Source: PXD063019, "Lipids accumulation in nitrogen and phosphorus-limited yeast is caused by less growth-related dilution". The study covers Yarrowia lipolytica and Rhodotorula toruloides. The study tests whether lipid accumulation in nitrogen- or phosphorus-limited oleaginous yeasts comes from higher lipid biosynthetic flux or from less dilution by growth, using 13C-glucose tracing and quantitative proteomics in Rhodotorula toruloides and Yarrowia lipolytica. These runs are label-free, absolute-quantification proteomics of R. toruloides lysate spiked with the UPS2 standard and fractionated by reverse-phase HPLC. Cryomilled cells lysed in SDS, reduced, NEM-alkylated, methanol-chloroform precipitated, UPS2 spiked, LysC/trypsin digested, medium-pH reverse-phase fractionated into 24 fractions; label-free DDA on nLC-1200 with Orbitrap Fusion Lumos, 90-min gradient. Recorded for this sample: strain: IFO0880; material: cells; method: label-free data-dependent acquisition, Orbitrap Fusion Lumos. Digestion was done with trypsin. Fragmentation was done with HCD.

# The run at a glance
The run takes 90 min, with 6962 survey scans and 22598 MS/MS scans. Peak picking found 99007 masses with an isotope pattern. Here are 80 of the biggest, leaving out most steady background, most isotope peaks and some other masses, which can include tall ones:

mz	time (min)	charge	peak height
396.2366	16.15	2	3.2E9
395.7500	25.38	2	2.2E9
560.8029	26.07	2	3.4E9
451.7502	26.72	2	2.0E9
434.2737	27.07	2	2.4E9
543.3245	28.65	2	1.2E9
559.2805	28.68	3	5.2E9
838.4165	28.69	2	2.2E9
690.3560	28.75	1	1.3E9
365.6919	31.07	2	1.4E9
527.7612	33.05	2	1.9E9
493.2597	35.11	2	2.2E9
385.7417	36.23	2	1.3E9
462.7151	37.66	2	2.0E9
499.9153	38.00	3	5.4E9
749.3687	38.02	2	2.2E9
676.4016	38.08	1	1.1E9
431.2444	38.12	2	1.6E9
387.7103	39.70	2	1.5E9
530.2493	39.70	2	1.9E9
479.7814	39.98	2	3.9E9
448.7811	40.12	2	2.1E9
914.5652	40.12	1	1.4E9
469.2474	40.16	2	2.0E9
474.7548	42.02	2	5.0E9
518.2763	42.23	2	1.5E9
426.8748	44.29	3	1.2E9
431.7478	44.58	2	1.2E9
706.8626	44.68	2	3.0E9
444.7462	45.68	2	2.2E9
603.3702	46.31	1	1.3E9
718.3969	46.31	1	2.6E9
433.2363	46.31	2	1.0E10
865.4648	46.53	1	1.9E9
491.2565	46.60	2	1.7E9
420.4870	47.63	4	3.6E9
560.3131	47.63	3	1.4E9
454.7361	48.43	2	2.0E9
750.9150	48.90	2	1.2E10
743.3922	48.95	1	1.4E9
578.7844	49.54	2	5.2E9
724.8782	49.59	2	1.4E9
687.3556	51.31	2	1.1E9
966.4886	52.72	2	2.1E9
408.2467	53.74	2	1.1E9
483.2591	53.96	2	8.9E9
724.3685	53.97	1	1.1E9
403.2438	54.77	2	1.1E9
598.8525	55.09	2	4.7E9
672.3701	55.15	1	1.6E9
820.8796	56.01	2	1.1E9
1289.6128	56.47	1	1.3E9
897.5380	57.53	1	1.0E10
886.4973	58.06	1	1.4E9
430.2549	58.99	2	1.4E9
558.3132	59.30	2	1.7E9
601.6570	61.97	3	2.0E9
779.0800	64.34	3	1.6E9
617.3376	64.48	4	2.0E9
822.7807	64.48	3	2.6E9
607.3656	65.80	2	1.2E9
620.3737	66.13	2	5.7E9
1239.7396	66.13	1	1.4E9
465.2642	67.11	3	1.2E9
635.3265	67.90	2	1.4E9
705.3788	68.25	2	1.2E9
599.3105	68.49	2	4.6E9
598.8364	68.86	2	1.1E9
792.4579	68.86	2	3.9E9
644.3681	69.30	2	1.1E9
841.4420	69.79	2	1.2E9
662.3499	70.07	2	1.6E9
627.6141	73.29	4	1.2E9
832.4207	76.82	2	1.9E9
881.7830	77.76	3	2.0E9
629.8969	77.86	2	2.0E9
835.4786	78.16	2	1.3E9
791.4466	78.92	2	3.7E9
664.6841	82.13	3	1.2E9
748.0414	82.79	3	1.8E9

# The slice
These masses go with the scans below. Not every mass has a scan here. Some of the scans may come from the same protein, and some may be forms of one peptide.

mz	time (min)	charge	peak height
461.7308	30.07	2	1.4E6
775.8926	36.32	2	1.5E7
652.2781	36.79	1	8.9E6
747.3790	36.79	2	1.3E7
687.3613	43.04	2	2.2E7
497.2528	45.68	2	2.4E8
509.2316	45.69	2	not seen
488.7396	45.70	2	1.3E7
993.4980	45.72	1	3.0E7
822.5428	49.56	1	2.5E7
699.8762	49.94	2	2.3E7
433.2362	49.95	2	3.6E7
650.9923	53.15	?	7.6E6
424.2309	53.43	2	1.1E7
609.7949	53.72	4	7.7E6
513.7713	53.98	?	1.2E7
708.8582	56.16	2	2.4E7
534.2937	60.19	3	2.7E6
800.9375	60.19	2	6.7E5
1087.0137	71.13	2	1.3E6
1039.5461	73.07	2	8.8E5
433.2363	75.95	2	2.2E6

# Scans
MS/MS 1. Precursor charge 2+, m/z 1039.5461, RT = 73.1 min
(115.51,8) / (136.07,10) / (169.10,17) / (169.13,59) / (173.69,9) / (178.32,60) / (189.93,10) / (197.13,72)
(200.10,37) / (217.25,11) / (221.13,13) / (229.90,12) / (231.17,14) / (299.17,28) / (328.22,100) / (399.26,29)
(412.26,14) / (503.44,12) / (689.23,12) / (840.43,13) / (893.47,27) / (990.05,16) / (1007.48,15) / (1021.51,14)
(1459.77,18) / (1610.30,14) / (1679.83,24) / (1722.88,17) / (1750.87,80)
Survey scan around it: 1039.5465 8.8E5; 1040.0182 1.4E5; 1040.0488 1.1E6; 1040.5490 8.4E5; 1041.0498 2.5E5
Possible identities:
#1 AQVIVMNHPGQIGNGYAPVL, probability 90%
From: Elongation factor 1-alpha (AAT19DRAFT_12693, A0A2T0AH02)
Marked peaks:
| m/z | ion |
|---|---|
| 231.17 | y2 |
| 328.22 | y3 |
| 399.26 | y4 |
| 200.10 | b2 |
| 299.17 | b3 |
| 412.26 | b4 |
| 893.47 | b8 |
| 1459.77 | b14 |
| 1679.83 | b16 |
| 840.43 | b16²⁺ |
| 1750.87 | b17 |
| 1722.88 | a17 |
| 169.10 | internal-AP |
| 169.13 | internal-PV-CO |
| 197.13 | internal-PV |
| 136.07 | immonium Y |

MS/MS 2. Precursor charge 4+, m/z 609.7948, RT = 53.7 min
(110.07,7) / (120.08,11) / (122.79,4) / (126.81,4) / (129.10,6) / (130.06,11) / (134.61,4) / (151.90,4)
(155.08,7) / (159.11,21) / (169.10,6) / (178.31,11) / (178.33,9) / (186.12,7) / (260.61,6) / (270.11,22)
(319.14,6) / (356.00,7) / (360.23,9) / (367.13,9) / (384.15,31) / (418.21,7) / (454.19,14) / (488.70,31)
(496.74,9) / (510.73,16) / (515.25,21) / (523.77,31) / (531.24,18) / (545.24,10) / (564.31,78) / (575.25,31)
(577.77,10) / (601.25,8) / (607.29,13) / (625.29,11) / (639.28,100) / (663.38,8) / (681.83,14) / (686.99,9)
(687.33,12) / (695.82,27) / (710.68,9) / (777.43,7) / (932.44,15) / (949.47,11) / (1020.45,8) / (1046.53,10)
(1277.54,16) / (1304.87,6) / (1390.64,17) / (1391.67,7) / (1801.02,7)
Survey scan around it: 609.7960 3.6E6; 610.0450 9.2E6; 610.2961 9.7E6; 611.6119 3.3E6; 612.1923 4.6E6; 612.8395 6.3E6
Possible identities:
#1 VEM(ox)HHEQLEAGLPGDNVGFNVK, probability 55%
#2 VEMH(ox)HEQLEAGLPGDNVGFNVK, probability 15%
#3 VEMHH(ox)EQLEAGLPGDNVGFNVK, probability 15%
The site of the modification is ambiguous.
From: Elongation factor 1-alpha (AAT19DRAFT_12693, A0A2T0AH02)
Marked peaks, assuming the first:
| m/z | ion |
|---|---|
| 360.23 | y3 |
| 564.31 | y5 |
| 663.38 | y6 |
| 949.47 | y9 |
| 1046.53 | y10 |
| 523.77 | y10²⁺ |
| 454.19 | b7²⁺ |
| 1020.45 | b8 |
| 510.73 | b8²⁺ |
| 575.25 | b9²⁺ |
| 1277.54 | b11 |
| 639.28 | b11²⁺ |
| 1390.64 | b12 |
| 695.82 | b12²⁺ |
| 129.10 | y1-H2O |
| 932.44 | y9-NH3 |
| 515.25 | y10-NH3²⁺ |
| 155.08 | internal-PG |
| 270.11 | internal-PGD |
| 319.14 | internal-GFN |
| 384.15 | internal-PGDN |
| 110.07 | immonium H |
| 120.08 | immonium F |

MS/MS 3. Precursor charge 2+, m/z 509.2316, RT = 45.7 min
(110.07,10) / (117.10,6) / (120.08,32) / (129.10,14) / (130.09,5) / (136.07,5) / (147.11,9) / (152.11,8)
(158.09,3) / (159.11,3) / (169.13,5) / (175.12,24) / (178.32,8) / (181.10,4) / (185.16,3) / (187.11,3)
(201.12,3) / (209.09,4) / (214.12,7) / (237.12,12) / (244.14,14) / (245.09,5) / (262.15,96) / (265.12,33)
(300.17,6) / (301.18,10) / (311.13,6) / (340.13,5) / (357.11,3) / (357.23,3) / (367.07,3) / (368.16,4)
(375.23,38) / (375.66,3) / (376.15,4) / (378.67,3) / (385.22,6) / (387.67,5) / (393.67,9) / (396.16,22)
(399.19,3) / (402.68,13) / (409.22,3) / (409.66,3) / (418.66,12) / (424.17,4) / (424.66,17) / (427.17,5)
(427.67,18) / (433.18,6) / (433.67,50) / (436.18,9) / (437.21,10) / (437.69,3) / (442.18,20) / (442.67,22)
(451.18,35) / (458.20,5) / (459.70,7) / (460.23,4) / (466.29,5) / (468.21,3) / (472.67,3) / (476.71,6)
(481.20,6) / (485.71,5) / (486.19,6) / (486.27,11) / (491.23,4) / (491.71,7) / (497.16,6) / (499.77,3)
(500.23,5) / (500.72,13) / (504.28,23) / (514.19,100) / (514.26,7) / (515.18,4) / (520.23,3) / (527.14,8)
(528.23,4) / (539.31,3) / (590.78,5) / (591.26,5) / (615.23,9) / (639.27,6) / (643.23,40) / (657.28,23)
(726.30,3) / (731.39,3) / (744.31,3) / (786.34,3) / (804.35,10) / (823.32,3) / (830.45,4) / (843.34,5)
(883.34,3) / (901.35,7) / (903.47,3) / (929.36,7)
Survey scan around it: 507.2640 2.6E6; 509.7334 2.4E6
Possible identities:
#1 VNFEELSR plus an aluminium ion in place of three protons (+23.958 Da), site not determined, probability 90%
From: 26S proteasome regulatory subunit 6A (RHTO0S_34e00474g, A0A061BK70)
Marked peaks:
| m/z | ion |
|---|---|
| 175.12 | y1 |
| 262.15 | y2 |
| 375.23 | y3 |
| 504.28 | y4 |
| 657.28 | y5 |
| 804.35 | y6 |
| 402.68 | y6²⁺ |
| 459.70 | y7²⁺ |
| 214.12 | b2 |
| 514.19 | b4 |
| 643.23 | b5 |
| 843.34 | b7 |
| 158.09 | y1-NH3 |
| 244.14 | y2-H2O |
| 357.23 | y3-H2O |
| 486.27 | y4-H2O |
| 639.27 | y5-H2O |
| 786.34 | y6-H2O |
| 393.67 | y6-H2O²⁺ |
| 901.35 | y7-NH3 |
| 451.18 | y7-NH3²⁺ |
| 497.16 | b4-NH3 |
| 486.19 | a4 |
| 615.23 | a5 |
| 500.23 | prec-H2O²⁺ |
| 500.72 | prec-NH3²⁺ |
| 201.12 | internal-LS |
| 120.08 | immonium F |

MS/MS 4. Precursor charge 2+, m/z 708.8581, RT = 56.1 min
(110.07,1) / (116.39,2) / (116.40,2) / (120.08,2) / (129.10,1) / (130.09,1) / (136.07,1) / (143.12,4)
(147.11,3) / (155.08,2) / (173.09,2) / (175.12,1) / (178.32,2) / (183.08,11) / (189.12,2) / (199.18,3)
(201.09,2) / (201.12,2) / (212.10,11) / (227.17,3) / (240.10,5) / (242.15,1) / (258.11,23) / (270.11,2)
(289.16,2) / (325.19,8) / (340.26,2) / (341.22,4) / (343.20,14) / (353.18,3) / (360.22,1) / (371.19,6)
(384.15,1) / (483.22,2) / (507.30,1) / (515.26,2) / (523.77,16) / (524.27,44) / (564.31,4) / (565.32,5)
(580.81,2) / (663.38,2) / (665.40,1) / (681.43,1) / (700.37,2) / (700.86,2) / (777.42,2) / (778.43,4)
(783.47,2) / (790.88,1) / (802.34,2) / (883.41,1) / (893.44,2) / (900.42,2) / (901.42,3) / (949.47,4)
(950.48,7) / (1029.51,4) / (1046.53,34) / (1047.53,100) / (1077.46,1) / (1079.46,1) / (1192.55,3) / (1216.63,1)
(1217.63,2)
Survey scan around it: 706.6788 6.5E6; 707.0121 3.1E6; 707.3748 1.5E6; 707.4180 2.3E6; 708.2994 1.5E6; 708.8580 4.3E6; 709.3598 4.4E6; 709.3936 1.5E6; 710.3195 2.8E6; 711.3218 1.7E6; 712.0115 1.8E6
Possible identities:
#1 EAGLPGDNVGFNVK, probability 99%
From: Elongation factor 1-alpha (AAT19DRAFT_12693, A0A2T0AH02)
Marked peaks:
| m/z | ion |
|---|---|
| 147.11 | y1 |
| 360.22 | y3 |
| 507.30 | y4 |
| 564.31 | y5 |
| 663.38 | y6 |
| 777.42 | y7 |
| 949.47 | y9 |
| 1046.53 | y10 |
| 523.77 | y10²⁺ |
| 1216.63 | y12 |
| 201.09 | b2 |
| 258.11 | b3 |
| 371.19 | b4 |
| 129.10 | y1-H2O |
| 130.09 | y1-NH3 |
| 343.20 | y3-NH3 |
| 1029.51 | y10-NH3 |
| 515.26 | y10-NH3²⁺ |
| 183.08 | b2-H2O |
| 240.10 | b3-H2O |
| 353.18 | b4-H2O |
| 173.09 | a2 |
| 270.11 | internal-PGD |
| 325.19 | internal-GLPG |
| 384.15 | internal-PGDN |
| 483.22 | internal-PGDNV |
| 120.08 | immonium F |

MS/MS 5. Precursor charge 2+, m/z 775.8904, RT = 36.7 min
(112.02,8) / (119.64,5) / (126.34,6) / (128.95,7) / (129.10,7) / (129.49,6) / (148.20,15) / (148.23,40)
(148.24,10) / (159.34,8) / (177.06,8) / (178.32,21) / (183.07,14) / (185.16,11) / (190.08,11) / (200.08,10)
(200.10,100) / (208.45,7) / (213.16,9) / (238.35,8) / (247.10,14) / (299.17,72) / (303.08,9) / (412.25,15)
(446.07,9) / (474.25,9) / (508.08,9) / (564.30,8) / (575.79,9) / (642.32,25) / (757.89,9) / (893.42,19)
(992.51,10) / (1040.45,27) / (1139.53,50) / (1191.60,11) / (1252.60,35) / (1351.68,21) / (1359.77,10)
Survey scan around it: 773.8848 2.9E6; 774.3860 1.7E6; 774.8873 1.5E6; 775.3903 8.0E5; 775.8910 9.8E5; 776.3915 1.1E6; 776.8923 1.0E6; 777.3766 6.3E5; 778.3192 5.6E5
Compared with scan 1, the neutral mass is about 527.31 Da lighter. Recurring here: that scan's b2, b3 and b4.
Possible identities:
#1 AQVIVM(ox)NHPGQIGNG, probability 98%
From: Elongation factor 1-alpha (AAT19DRAFT_12693, A0A2T0AH02)
Marked peaks:
| m/z | ion |
|---|---|
| 190.08 | y2 |
| 247.10 | y3 |
| 642.32 | y7 |
| 893.42 | y9 |
| 1040.45 | y10 |
| 1139.53 | y11 |
| 1252.60 | y12 |
| 1351.68 | y13 |
| 200.10 | b2 |
| 299.17 | b3 |
| 412.25 | b4 |
| 1191.60 | b11 |
| 183.07 | b2-NH3 |
| 185.16 | internal-VI-CO |
| 213.16 | internal-VI |

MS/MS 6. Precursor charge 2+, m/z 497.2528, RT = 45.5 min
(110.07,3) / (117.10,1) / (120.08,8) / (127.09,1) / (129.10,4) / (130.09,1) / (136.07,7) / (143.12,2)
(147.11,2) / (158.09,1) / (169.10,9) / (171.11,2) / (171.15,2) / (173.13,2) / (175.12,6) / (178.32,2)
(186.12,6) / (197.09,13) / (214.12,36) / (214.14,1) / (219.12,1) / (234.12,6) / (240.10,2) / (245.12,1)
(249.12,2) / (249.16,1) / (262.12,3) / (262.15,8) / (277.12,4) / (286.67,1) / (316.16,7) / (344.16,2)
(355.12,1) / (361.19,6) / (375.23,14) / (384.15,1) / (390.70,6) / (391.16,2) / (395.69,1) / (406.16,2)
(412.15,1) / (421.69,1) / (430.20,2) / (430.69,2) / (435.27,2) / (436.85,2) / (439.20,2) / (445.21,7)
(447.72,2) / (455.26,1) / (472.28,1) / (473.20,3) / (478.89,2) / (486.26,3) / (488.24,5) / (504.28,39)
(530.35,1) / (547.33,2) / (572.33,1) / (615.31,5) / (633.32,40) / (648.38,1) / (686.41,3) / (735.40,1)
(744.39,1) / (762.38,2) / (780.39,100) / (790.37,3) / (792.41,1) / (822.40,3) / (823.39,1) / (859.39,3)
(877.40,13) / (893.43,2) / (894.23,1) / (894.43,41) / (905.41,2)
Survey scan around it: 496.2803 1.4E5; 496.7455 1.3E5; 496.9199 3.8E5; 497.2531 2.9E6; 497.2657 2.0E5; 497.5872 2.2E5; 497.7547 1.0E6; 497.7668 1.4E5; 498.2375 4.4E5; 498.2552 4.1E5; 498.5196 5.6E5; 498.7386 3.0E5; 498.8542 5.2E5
Compared with scan 3, this peptide measures about 23.96 Da lighter. Recurring here: that scan's b2, y1, y2, y3 and y4. Shifted by that mass, divided by the ion's charge: that scan's y5 to 633.32, y6 to 780.39, y6²⁺ to 390.70, y7²⁺ to 447.72.
Possible identities:
#1 VNFEELSR, probability 99%
From: 26S proteasome regulatory subunit 6A (RHTO0S_34e00474g, A0A061BK70)
Marked peaks:
| m/z | ion |
|---|---|
| 175.12 | y1 |
| 262.15 | y2 |
| 375.23 | y3 |
| 504.28 | y4 |
| 633.32 | y5 |
| 780.39 | y6 |
| 390.70 | y6²⁺ |
| 894.43 | y7 |
| 447.72 | y7²⁺ |
| 214.12 | b2 |
| 361.19 | b3 |
| 158.09 | y1-NH3 |
| 245.12 | y2-NH3 |
| 486.26 | y4-H2O |
| 615.31 | y5-H2O |
| 762.38 | y6-H2O |
| 877.40 | y7-NH3 |
| 439.20 | y7-NH3²⁺ |
| 197.09 | b2-NH3 |
| 344.16 | b3-NH3 |
| 473.20 | b4-NH3 |
| 186.12 | a2 |
| 234.12 | internal-NF-CO |
| 249.12 | internal-FE-CO |
| 262.12 | internal-NF |
| 277.12 | internal-FE |
| 391.16 | internal-NFE |
| 406.16 | internal-FEE |
| 120.08 | immonium F |

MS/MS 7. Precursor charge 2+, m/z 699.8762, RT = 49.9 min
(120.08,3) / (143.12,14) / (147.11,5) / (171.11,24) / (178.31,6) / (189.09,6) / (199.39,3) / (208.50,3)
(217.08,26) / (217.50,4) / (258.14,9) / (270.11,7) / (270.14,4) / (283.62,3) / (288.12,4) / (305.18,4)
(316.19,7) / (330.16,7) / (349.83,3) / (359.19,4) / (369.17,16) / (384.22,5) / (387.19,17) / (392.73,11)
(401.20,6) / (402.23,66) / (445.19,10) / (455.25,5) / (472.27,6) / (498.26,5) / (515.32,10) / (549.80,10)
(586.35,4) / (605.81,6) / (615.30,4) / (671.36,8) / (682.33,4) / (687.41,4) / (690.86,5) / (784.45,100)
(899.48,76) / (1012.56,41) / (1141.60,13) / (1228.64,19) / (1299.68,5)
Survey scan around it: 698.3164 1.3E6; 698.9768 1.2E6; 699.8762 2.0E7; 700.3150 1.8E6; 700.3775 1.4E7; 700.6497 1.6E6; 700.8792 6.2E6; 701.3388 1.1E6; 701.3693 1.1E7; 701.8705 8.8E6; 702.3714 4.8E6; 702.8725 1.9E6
Possible identities:
#1 VASEIDPTALPSAK, probability 99%
From: Proteophosphoglycan ppg4 (FGENESH: predicted gene_8.38, A0A0K3CI75)
Marked peaks:
| m/z | ion |
|---|---|
| 147.11 | y1 |
| 305.18 | y3 |
| 402.23 | y4 |
| 515.32 | y5 |
| 586.35 | y6 |
| 687.41 | y7 |
| 784.45 | y8 |
| 392.73 | y8²⁺ |
| 899.48 | y9 |
| 1012.56 | y10 |
| 1141.60 | y11 |
| 1228.64 | y12 |
| 1299.68 | y13 |
| 171.11 | b2 |
| 258.14 | b3 |
| 387.19 | b4 |
| 615.30 | b6 |
| 384.22 | y4-H2O |
| 605.81 | y12-H2O²⁺ |
| 369.17 | b4-H2O |
| 143.12 | a2 |
| 359.19 | a4 |
| 690.86 | prec-H2O²⁺ |
| 189.09 | internal-SE-CO |
| 217.08 | internal-SE |
| 270.11 | internal-ASE-H2O |
| 270.14 | internal-PTA |
| 288.12 | internal-ASE |
| 330.16 | internal-SEI |
| 401.20 | internal-ASEI |
| 445.19 | internal-SEID |

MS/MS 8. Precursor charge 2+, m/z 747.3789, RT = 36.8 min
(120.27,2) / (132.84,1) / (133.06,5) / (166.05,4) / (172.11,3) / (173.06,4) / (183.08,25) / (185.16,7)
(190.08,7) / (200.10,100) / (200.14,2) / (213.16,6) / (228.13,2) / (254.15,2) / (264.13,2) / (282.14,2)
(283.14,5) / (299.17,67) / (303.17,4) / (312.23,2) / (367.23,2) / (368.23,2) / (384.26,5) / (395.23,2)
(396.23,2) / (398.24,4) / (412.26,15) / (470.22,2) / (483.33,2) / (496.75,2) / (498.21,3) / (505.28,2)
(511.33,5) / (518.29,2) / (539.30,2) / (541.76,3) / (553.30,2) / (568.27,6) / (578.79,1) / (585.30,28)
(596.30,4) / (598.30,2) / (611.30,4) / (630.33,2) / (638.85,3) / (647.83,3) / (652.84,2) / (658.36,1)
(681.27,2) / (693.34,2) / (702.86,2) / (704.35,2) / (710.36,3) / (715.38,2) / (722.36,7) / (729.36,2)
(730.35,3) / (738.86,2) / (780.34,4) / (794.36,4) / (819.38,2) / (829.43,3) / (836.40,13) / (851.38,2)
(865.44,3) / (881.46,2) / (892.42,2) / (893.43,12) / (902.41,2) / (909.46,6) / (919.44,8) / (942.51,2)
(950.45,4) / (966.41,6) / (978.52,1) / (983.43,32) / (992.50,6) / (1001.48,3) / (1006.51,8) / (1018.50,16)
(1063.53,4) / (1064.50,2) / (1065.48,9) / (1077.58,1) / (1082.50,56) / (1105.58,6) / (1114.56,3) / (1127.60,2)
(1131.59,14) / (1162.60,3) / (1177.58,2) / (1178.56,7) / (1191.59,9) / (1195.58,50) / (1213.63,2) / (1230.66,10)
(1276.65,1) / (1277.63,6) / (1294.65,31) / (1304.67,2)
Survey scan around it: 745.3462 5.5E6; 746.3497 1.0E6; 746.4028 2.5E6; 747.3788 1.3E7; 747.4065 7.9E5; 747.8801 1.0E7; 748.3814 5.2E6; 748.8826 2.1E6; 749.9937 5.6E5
Compared with scan 5, the neutral mass is about 57.02 Da lighter. Recurring here: that scan's b2, b3, b4 and b11. Moved by the same mass: scan 5's y2 to 133.06 (y1 here), y3 to 190.08 (y2 here), y7 to 585.30 (y6 here), y9 to 836.40 (y8 here), y10 to 983.43 (y9 here).
Possible identities:
#1 AQVIVM(ox)NHPGQIGN, probability 99%
From: Elongation factor 1-alpha (AAT19DRAFT_12693, A0A2T0AH02)
Marked peaks:
| m/z | ion |
|---|---|
| 133.06 | y1 |
| 190.08 | y2 |
| 303.17 | y3 |
| 585.30 | y6 |
| 722.36 | y7 |
| 836.40 | y8 |
| 983.43 | y9 |
| 1082.50 | y10 |
| 541.76 | y10²⁺ |
| 1195.58 | y11 |
| 598.30 | y11²⁺ |
| 1294.65 | y12 |
| 647.83 | y12²⁺ |
| 200.10 | b2 |
| 299.17 | b3 |
| 412.26 | b4 |
| 511.33 | b5 |
| 658.36 | b6 |
| 909.46 | b8 |
| 1006.51 | b9 |
| 1063.53 | b10 |
| 1191.59 | b11 |
| 596.30 | b11²⁺ |
| 1304.67 | b12 |
| 652.84 | b12²⁺ |
| 173.06 | y2-NH3 |
| 568.27 | y6-NH3 |
| 819.38 | y8-NH3 |
| 919.44 | y9-CH4SO |
| 966.41 | y9-NH3 |
| 1018.50 | y10-CH4SO |
| 1065.48 | y10-NH3 |
| 1131.59 | y11-CH4SO |
| 1178.56 | y11-NH3 |
| 1230.66 | y12-CH4SO |
| 1277.63 | y12-NH3 |
| 183.08 | b2-NH3 |
| 282.14 | b3-NH3 |
| 395.23 | b4-NH3 |
| 942.51 | b9-CH4SO |
| 1127.60 | b11-CH4SO |
| 172.11 | a2 |
| 384.26 | a4 |
| 483.33 | a5 |
| 881.46 | a8 |
| 978.52 | a9 |
| 715.38 | prec-CH4SO²⁺ |
| 738.86 | prec-NH3²⁺ |
| 185.16 | internal-VI-CO |
| 200.14 | internal-QV-CO |
| 213.16 | internal-VI |
| 228.13 | internal-QV |
| 283.14 | internal-PGQ |
| 312.23 | internal-VIV |
| 396.23 | internal-PGQI |
| 498.21 | internal-VM(ox)NH |

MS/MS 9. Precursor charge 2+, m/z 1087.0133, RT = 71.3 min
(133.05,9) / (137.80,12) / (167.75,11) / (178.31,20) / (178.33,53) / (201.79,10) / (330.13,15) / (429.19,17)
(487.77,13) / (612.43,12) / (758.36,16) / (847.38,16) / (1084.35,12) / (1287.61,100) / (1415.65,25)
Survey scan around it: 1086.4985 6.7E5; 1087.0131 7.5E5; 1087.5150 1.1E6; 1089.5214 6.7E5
Possible identities:
#1 DVDVSELQPVMIEDYQHR, probability 90%
From: Mediator of RNA polymerase II transcription subunit 5 (FGENESH: predicted gene_3.234, A0A0K3CBB3)
Marked peaks:
| m/z | ion |
|---|---|
| 847.38 | y6 |
| 1287.61 | y10 |
| 1415.65 | y11 |
| 330.13 | b3 |
| 429.19 | b4 |
| 758.36 | b7 |

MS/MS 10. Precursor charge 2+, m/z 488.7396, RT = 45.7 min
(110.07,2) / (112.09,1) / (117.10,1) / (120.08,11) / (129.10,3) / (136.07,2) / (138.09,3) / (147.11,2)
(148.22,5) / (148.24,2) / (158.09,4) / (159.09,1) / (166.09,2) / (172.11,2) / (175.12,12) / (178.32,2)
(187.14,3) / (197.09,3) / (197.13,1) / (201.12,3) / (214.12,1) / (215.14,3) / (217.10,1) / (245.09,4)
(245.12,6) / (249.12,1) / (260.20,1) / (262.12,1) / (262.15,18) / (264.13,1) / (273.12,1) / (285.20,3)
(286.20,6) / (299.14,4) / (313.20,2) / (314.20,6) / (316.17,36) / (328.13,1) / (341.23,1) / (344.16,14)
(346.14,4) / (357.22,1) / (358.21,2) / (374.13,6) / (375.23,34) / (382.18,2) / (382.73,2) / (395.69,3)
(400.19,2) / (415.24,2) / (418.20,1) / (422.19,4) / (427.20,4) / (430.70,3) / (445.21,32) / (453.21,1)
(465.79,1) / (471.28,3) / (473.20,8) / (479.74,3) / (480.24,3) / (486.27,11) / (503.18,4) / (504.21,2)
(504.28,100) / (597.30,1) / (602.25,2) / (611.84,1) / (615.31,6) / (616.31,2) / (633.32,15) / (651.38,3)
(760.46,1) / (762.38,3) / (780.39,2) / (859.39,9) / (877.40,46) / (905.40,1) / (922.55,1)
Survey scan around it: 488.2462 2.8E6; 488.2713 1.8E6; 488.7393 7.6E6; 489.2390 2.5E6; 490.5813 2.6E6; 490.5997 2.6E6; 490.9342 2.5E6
Against scan 6, this peptide measures about 17.03 Da lighter. Recurring here: that scan's y1, y2, y3, y4, y5 and y6. Shifted by that mass: scan 6's b2 to 197.09, b3 to 344.16, y7 to 877.40.
Possible identities:
#1 VN(-nh3)FEELSR, probability 75%
#2 none of these, probability 25%
From: 26S proteasome regulatory subunit 6A (RHTO0S_34e00474g, A0A061BK70), if the peptide is right
Marked peaks:
| m/z | ion |
|---|---|
| 175.12 | y1 |
| 262.15 | y2 |
| 375.23 | y3 |
| 504.28 | y4 |
| 633.32 | y5 |
| 780.39 | y6 |
| 877.40 | y7 |
| 197.09 | b2 |
| 344.16 | b3 |
| 473.20 | b4 |
| 602.25 | b5 |
| 158.09 | y1-NH3 |
| 245.12 | y2-NH3 |
| 357.22 | y3-H2O |
| 358.21 | y3-NH3 |
| 486.27 | y4-H2O |
| 615.31 | y5-H2O |
| 762.38 | y6-H2O |
| 859.39 | y7-H2O |
| 316.17 | a3 |
| 445.21 | a4 |
| 479.74 | prec-H2O²⁺ |
| 201.12 | internal-LS |
| 217.10 | internal-N(-nh3)F-CO |
| 245.09 | internal-N(-nh3)F |
| 374.13 | internal-N(-nh3)FE |
| 503.18 | internal-N(-nh3)FEE |
| 112.09 | immonium R-NH3 |
| 120.08 | immonium F |

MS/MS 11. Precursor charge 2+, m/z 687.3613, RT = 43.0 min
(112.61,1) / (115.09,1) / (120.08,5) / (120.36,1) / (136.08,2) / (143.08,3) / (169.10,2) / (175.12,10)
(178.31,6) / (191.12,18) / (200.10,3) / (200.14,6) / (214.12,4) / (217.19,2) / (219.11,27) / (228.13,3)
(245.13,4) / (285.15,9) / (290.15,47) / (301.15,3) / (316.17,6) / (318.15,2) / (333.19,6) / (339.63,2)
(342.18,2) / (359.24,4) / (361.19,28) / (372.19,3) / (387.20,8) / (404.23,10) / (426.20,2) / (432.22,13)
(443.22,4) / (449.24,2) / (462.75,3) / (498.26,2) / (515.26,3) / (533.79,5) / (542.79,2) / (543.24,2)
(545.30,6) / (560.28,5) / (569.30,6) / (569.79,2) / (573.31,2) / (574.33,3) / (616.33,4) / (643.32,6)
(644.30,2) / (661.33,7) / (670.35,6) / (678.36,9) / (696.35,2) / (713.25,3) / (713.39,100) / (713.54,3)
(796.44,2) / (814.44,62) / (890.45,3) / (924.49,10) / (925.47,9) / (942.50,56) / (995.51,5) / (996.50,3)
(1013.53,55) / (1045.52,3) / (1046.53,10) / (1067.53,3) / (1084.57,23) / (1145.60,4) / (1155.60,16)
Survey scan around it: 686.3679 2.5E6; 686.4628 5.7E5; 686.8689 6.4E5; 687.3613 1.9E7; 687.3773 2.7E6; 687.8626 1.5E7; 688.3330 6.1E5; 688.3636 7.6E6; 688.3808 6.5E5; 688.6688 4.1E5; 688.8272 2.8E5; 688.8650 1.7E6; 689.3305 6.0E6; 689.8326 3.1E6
Possible identities:
#1 AFAAAQTPAGEAIR, probability 99%
From: Proteophosphoglycan ppg4 (FGENESH: predicted gene_8.38, A0A0K3CI75)
Marked peaks:
| m/z | ion |
|---|---|
| 175.12 | y1 |
| 359.24 | y3 |
| 545.30 | y5 |
| 713.39 | y7 |
| 814.44 | y8 |
| 942.50 | y9 |
| 1013.53 | y10 |
| 1084.57 | y11 |
| 542.79 | y11²⁺ |
| 1155.60 | y12 |
| 219.11 | b2 |
| 290.15 | b3 |
| 361.19 | b4 |
| 432.22 | b5 |
| 560.28 | b6 |
| 661.33 | b7 |
| 924.49 | y9-H2O |
| 925.47 | y9-NH3 |
| 462.75 | y9-H2O²⁺ |
| 996.50 | y10-NH3 |
| 533.79 | y11-H2O²⁺ |
| 569.30 | y12-H2O²⁺ |
| 569.79 | y12-NH3²⁺ |
| 643.32 | b7-H2O |
| 644.30 | b7-NH3 |
| 191.12 | a2 |
| 333.19 | a4 |
| 404.23 | a5 |
| 678.36 | prec-H2O²⁺ |
| 115.09 | internal-AA-CO |
| 143.08 | internal-AA |
| 169.10 | internal-PA |
| 200.10 | internal-AQ |
| 214.12 | internal-AAA |
| 301.15 | internal-AQT |
| 372.19 | internal-AAQT |
| 120.08 | immonium F |

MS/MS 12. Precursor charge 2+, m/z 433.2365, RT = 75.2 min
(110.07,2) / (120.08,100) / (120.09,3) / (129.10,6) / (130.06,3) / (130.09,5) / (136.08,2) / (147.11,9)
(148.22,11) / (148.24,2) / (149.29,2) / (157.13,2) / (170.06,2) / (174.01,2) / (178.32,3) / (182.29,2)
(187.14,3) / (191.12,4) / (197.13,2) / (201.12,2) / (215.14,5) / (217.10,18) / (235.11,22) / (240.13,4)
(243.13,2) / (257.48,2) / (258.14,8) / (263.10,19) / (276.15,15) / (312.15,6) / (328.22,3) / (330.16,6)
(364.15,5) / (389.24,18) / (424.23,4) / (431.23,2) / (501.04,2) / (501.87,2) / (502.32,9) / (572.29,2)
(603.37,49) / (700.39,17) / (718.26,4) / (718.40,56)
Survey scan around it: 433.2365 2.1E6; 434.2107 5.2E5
Possible identities:
#1 FDTLIEK, probability 50%
#2 FDTLLEK, probability 50%
These differ only by I and L, which have the same mass.
From: Elongation factor 1-alpha (AAT19DRAFT_12693, A0A2T0AH02)
Marked peaks, assuming the first:
| m/z | ion |
|---|---|
| 147.11 | y1 |
| 276.15 | y2 |
| 389.24 | y3 |
| 502.32 | y4 |
| 603.37 | y5 |
| 718.40 | y6 |
| 263.10 | b2 |
| 364.15 | b3 |
| 129.10 | y1-H2O |
| 130.09 | y1-NH3 |
| 258.14 | y2-H2O |
| 700.39 | y6-H2O |
| 235.11 | a2 |
| 424.23 | prec-H2O²⁺ |
| 187.14 | internal-TL-CO |
| 197.13 | internal-TL-H2O |
| 215.14 | internal-TL |
| 243.13 | internal-IE |
| 312.15 | internal-DTL-H2O |
| 328.22 | internal-TLI |
| 330.16 | internal-DTL |
| 120.08 | immonium F |

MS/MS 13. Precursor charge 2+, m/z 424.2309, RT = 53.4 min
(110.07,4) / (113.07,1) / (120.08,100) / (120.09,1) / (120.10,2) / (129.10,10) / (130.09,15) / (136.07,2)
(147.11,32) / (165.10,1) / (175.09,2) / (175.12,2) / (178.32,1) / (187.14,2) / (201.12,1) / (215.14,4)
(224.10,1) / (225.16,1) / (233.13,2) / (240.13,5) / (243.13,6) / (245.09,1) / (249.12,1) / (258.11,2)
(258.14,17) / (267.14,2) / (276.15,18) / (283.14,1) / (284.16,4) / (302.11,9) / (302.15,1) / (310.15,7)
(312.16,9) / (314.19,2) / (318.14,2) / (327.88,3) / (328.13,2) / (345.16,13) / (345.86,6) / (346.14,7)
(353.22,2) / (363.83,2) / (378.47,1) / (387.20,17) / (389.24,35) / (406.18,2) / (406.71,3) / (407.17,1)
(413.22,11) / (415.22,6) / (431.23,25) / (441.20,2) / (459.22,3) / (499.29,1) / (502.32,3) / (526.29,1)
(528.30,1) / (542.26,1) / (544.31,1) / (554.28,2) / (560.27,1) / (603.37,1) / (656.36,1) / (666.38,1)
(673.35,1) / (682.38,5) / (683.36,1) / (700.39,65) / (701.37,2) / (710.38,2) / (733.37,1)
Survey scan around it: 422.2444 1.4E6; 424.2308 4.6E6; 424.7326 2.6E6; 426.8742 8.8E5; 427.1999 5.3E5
Possible identities:
#1 FD(-h2o)TLIEK, probability 45%
#2 FD(-h2o)TLLEK, probability 45%
These differ only by I and L, which have the same mass.
From: Elongation factor 1-alpha (AAT19DRAFT_12693, A0A2T0AH02)
Marked peaks, assuming the first:
| m/z | ion |
|---|---|
| 147.11 | y1 |
| 276.15 | y2 |
| 389.24 | y3 |
| 502.32 | y4 |
| 603.37 | y5 |
| 700.39 | y6 |
| 245.09 | b2 |
| 346.14 | b3 |
| 459.22 | b4 |
| 129.10 | y1-H2O |
| 130.09 | y1-NH3 |
| 258.14 | y2-H2O |
| 682.38 | y6-H2O |
| 683.36 | y6-NH3 |
| 328.13 | b3-H2O |
| 318.14 | a3 |
| 431.23 | a4 |
| 415.22 | prec-H2O²⁺ |
| 187.14 | internal-TL-CO |
| 215.14 | internal-TL |
| 243.13 | internal-IE |
| 312.16 | internal-D(-h2o)TL |
| 120.08 | immonium F |

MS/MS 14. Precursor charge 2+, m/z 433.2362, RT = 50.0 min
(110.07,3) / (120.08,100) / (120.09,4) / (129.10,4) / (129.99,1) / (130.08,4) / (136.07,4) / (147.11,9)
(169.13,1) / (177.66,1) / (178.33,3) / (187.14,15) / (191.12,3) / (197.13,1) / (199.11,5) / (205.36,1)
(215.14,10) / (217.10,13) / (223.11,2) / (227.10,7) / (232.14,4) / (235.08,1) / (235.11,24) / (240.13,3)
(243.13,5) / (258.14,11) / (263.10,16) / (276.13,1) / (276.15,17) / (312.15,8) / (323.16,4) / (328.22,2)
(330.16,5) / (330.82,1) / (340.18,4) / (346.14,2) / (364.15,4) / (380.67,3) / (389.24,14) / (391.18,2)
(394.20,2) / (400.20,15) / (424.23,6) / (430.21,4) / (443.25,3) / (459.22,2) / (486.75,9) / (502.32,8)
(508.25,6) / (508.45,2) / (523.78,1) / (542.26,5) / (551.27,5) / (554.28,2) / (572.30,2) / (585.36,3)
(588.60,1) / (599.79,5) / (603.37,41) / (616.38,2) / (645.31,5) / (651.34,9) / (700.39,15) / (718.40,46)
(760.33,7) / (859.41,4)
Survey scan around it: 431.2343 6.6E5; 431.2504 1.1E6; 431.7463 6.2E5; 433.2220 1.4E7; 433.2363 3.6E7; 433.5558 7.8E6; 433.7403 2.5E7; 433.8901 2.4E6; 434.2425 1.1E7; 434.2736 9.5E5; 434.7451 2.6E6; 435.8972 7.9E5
Possible identities:
#1 FDTLIEK, probability 50%
#2 FDTLLEK, probability 50%
These differ only by I and L, which have the same mass.
From: Elongation factor 1-alpha (AAT19DRAFT_12693, A0A2T0AH02)
Marked peaks, assuming the first:
| m/z | ion |
|---|---|
| 147.11 | y1 |
| 276.15 | y2 |
| 389.24 | y3 |
| 502.32 | y4 |
| 603.37 | y5 |
| 718.40 | y6 |
| 263.10 | b2 |
| 364.15 | b3 |
| 129.10 | y1-H2O |
| 130.08 | y1-NH3 |
| 258.14 | y2-H2O |
| 585.36 | y5-H2O |
| 700.39 | y6-H2O |
| 346.14 | b3-H2O |
| 459.22 | b4-H2O |
| 572.30 | b5-H2O |
| 235.11 | a2 |
| 424.23 | prec-H2O²⁺ |
| 187.14 | internal-TL-CO |
| 197.13 | internal-TL-H2O |
| 215.14 | internal-TL |
| 243.13 | internal-IE |
| 312.15 | internal-DTL-H2O |
| 328.22 | internal-TLI |
| 330.16 | internal-DTL |
| 443.25 | internal-DTLI |
| 120.08 | immonium F |

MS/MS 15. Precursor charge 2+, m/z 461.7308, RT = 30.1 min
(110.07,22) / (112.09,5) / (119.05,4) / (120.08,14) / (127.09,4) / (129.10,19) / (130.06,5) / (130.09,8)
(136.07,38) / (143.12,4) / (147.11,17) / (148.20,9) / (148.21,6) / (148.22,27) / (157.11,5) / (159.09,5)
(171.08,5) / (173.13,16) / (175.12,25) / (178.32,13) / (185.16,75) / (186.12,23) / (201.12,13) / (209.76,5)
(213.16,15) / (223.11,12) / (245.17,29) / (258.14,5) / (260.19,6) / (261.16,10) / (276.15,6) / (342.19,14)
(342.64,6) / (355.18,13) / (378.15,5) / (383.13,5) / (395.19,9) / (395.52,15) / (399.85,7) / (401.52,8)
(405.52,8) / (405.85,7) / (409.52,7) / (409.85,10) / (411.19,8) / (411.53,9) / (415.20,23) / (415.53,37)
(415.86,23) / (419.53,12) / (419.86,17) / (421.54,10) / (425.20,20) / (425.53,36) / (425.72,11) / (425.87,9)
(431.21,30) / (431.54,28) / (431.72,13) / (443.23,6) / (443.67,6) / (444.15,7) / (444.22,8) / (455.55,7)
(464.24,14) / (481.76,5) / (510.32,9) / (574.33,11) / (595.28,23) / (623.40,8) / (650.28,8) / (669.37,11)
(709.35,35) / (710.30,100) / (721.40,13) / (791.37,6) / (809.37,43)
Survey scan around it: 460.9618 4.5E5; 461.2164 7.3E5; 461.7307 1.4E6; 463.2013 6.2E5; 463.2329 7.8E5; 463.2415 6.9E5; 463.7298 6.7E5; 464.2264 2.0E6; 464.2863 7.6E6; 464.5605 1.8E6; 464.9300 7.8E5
Possible identities: unassigned

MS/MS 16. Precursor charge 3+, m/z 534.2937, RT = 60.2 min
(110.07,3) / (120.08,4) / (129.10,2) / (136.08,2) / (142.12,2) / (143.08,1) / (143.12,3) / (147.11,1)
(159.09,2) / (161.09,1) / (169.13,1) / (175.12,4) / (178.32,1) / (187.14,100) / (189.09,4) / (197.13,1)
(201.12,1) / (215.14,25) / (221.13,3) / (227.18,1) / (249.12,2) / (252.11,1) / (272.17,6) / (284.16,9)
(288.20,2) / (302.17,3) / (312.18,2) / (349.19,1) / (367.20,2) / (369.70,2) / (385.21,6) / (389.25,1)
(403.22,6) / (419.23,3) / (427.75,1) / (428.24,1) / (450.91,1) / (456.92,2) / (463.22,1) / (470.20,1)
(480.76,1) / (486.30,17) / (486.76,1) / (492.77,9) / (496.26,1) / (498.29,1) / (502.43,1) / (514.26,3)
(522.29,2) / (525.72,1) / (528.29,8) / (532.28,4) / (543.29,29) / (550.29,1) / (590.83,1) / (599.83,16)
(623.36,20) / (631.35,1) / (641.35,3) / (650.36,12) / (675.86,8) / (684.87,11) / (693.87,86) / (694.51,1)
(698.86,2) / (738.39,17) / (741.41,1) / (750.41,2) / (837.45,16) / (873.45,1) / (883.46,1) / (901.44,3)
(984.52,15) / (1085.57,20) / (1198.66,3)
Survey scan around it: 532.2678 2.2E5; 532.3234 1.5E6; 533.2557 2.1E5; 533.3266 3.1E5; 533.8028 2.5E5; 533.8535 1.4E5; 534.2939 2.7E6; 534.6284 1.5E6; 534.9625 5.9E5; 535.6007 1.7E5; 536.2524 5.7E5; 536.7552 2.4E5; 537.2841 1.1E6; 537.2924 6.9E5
Possible identities:
#1 TLSTITFVDHPTIR, probability 99%
From: DUF431-domain-containing protein (AAT19DRAFT_10178, A0A2S9ZZY7)
Marked peaks:
| m/z | ion |
|---|---|
| 175.12 | y1 |
| 288.20 | y2 |
| 389.25 | y3 |
| 486.30 | y4 |
| 623.36 | y5 |
| 312.18 | y5²⁺ |
| 738.39 | y6 |
| 369.70 | y6²⁺ |
| 837.45 | y7 |
| 419.23 | y7²⁺ |
| 984.52 | y8 |
| 492.77 | y8²⁺ |
| 1085.57 | y9 |
| 543.29 | y9²⁺ |
| 1198.66 | y10 |
| 599.83 | y10²⁺ |
| 650.36 | y11²⁺ |
| 693.87 | y12²⁺ |
| 750.41 | y13²⁺ |
| 215.14 | b2 |
| 302.17 | b3 |
| 403.22 | b4 |
| 590.83 | y10-H2O²⁺ |
| 641.35 | y11-H2O²⁺ |
| 684.87 | y12-H2O²⁺ |
| 741.41 | y13-H2O²⁺ |
| 197.13 | b2-H2O |
| 284.16 | b3-H2O |
| 385.21 | b4-H2O |
| 498.29 | b5-H2O |
| 187.14 | a2 |
| 528.29 | prec-H2O³⁺ |
| 161.09 | internal-ST-CO |
| 189.09 | internal-ST |
| 201.12 | internal-LS |
| 221.13 | internal-TF-CO |
| 249.12 | internal-TF |
| 463.22 | internal-TFVD |
| 110.07 | immonium H |
| 120.08 | immonium F |

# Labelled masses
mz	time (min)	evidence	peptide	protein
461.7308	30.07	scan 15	no label	-
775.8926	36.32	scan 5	AQVIVM(ox)NHPGQIGNG	Elongation factor 1-alpha (A0A2T0AH02)
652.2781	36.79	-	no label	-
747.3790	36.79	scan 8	AQVIVM(ox)NHPGQIGN	Elongation factor 1-alpha (A0A2T0AH02)
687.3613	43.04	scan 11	AFAAAQTPAGEAIR	Proteophosphoglycan ppg4 (A0A0K3CI75)
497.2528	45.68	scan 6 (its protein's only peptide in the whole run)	VNFEELSR	26S proteasome regulatory subunit 6A (A0A061BK70) (rests on one peptide)
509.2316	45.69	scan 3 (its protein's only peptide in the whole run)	VNFEELSR + an aluminium ion in place of three protons (+23.958 Da) (site open)	26S proteasome regulatory subunit 6A (A0A061BK70) (rests on one peptide)
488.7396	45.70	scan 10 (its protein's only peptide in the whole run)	VN(-nh3)FEELSR (uncertain)	26S proteasome regulatory subunit 6A (A0A061BK70), if the peptide is right (rests on one peptide)
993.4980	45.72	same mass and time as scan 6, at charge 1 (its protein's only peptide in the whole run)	VNFEELSR	26S proteasome regulatory subunit 6A (A0A061BK70) (rests on one peptide)
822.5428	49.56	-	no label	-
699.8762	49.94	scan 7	VASEIDPTALPSAK	Proteophosphoglycan ppg4 (A0A0K3CI75)
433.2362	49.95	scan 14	FDTLIEK (I or L uncertain)	Elongation factor 1-alpha (A0A2T0AH02)
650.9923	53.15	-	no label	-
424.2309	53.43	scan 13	FD(-h2o)TLIEK (I or L uncertain)	Elongation factor 1-alpha (A0A2T0AH02)
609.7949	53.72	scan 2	VEM(ox)HHEQLEAGLPGDNVGFNVK (site uncertain)	Elongation factor 1-alpha (A0A2T0AH02)
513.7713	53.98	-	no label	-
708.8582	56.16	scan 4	EAGLPGDNVGFNVK	Elongation factor 1-alpha (A0A2T0AH02)
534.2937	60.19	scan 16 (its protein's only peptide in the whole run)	TLSTITFVDHPTIR	DUF431-domain-containing protein (A0A2S9ZZY7) (rests on one peptide)
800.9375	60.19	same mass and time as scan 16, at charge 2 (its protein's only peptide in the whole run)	TLSTITFVDHPTIR	DUF431-domain-containing protein (A0A2S9ZZY7) (rests on one peptide)
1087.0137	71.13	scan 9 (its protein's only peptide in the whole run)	DVDVSELQPVMIEDYQHR	Mediator of RNA polymerase II transcription subunit 5 (A0A0K3CBB3) (rests on one peptide)
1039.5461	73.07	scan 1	AQVIVMNHPGQIGNGYAPVL	Elongation factor 1-alpha (A0A2T0AH02)
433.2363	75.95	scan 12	FDTLIEK (I or L uncertain)	Elongation factor 1-alpha (A0A2T0AH02)

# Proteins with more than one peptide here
- Scans 1, 2, 4, 5, 8, 12, 13 and 14: 6 peptides of Elongation factor 1-alpha (AAT19DRAFT_12693, A0A2T0AH02). These scans cover residues 290-311, 340-359 and 370-376 of its 461 residues.
- Scans 7 and 11: 2 peptides of Proteophosphoglycan ppg4 (FGENESH: predicted gene_8.38, A0A0K3CI75). These scans cover residues 419-432 and 783-796 of its 933 residues.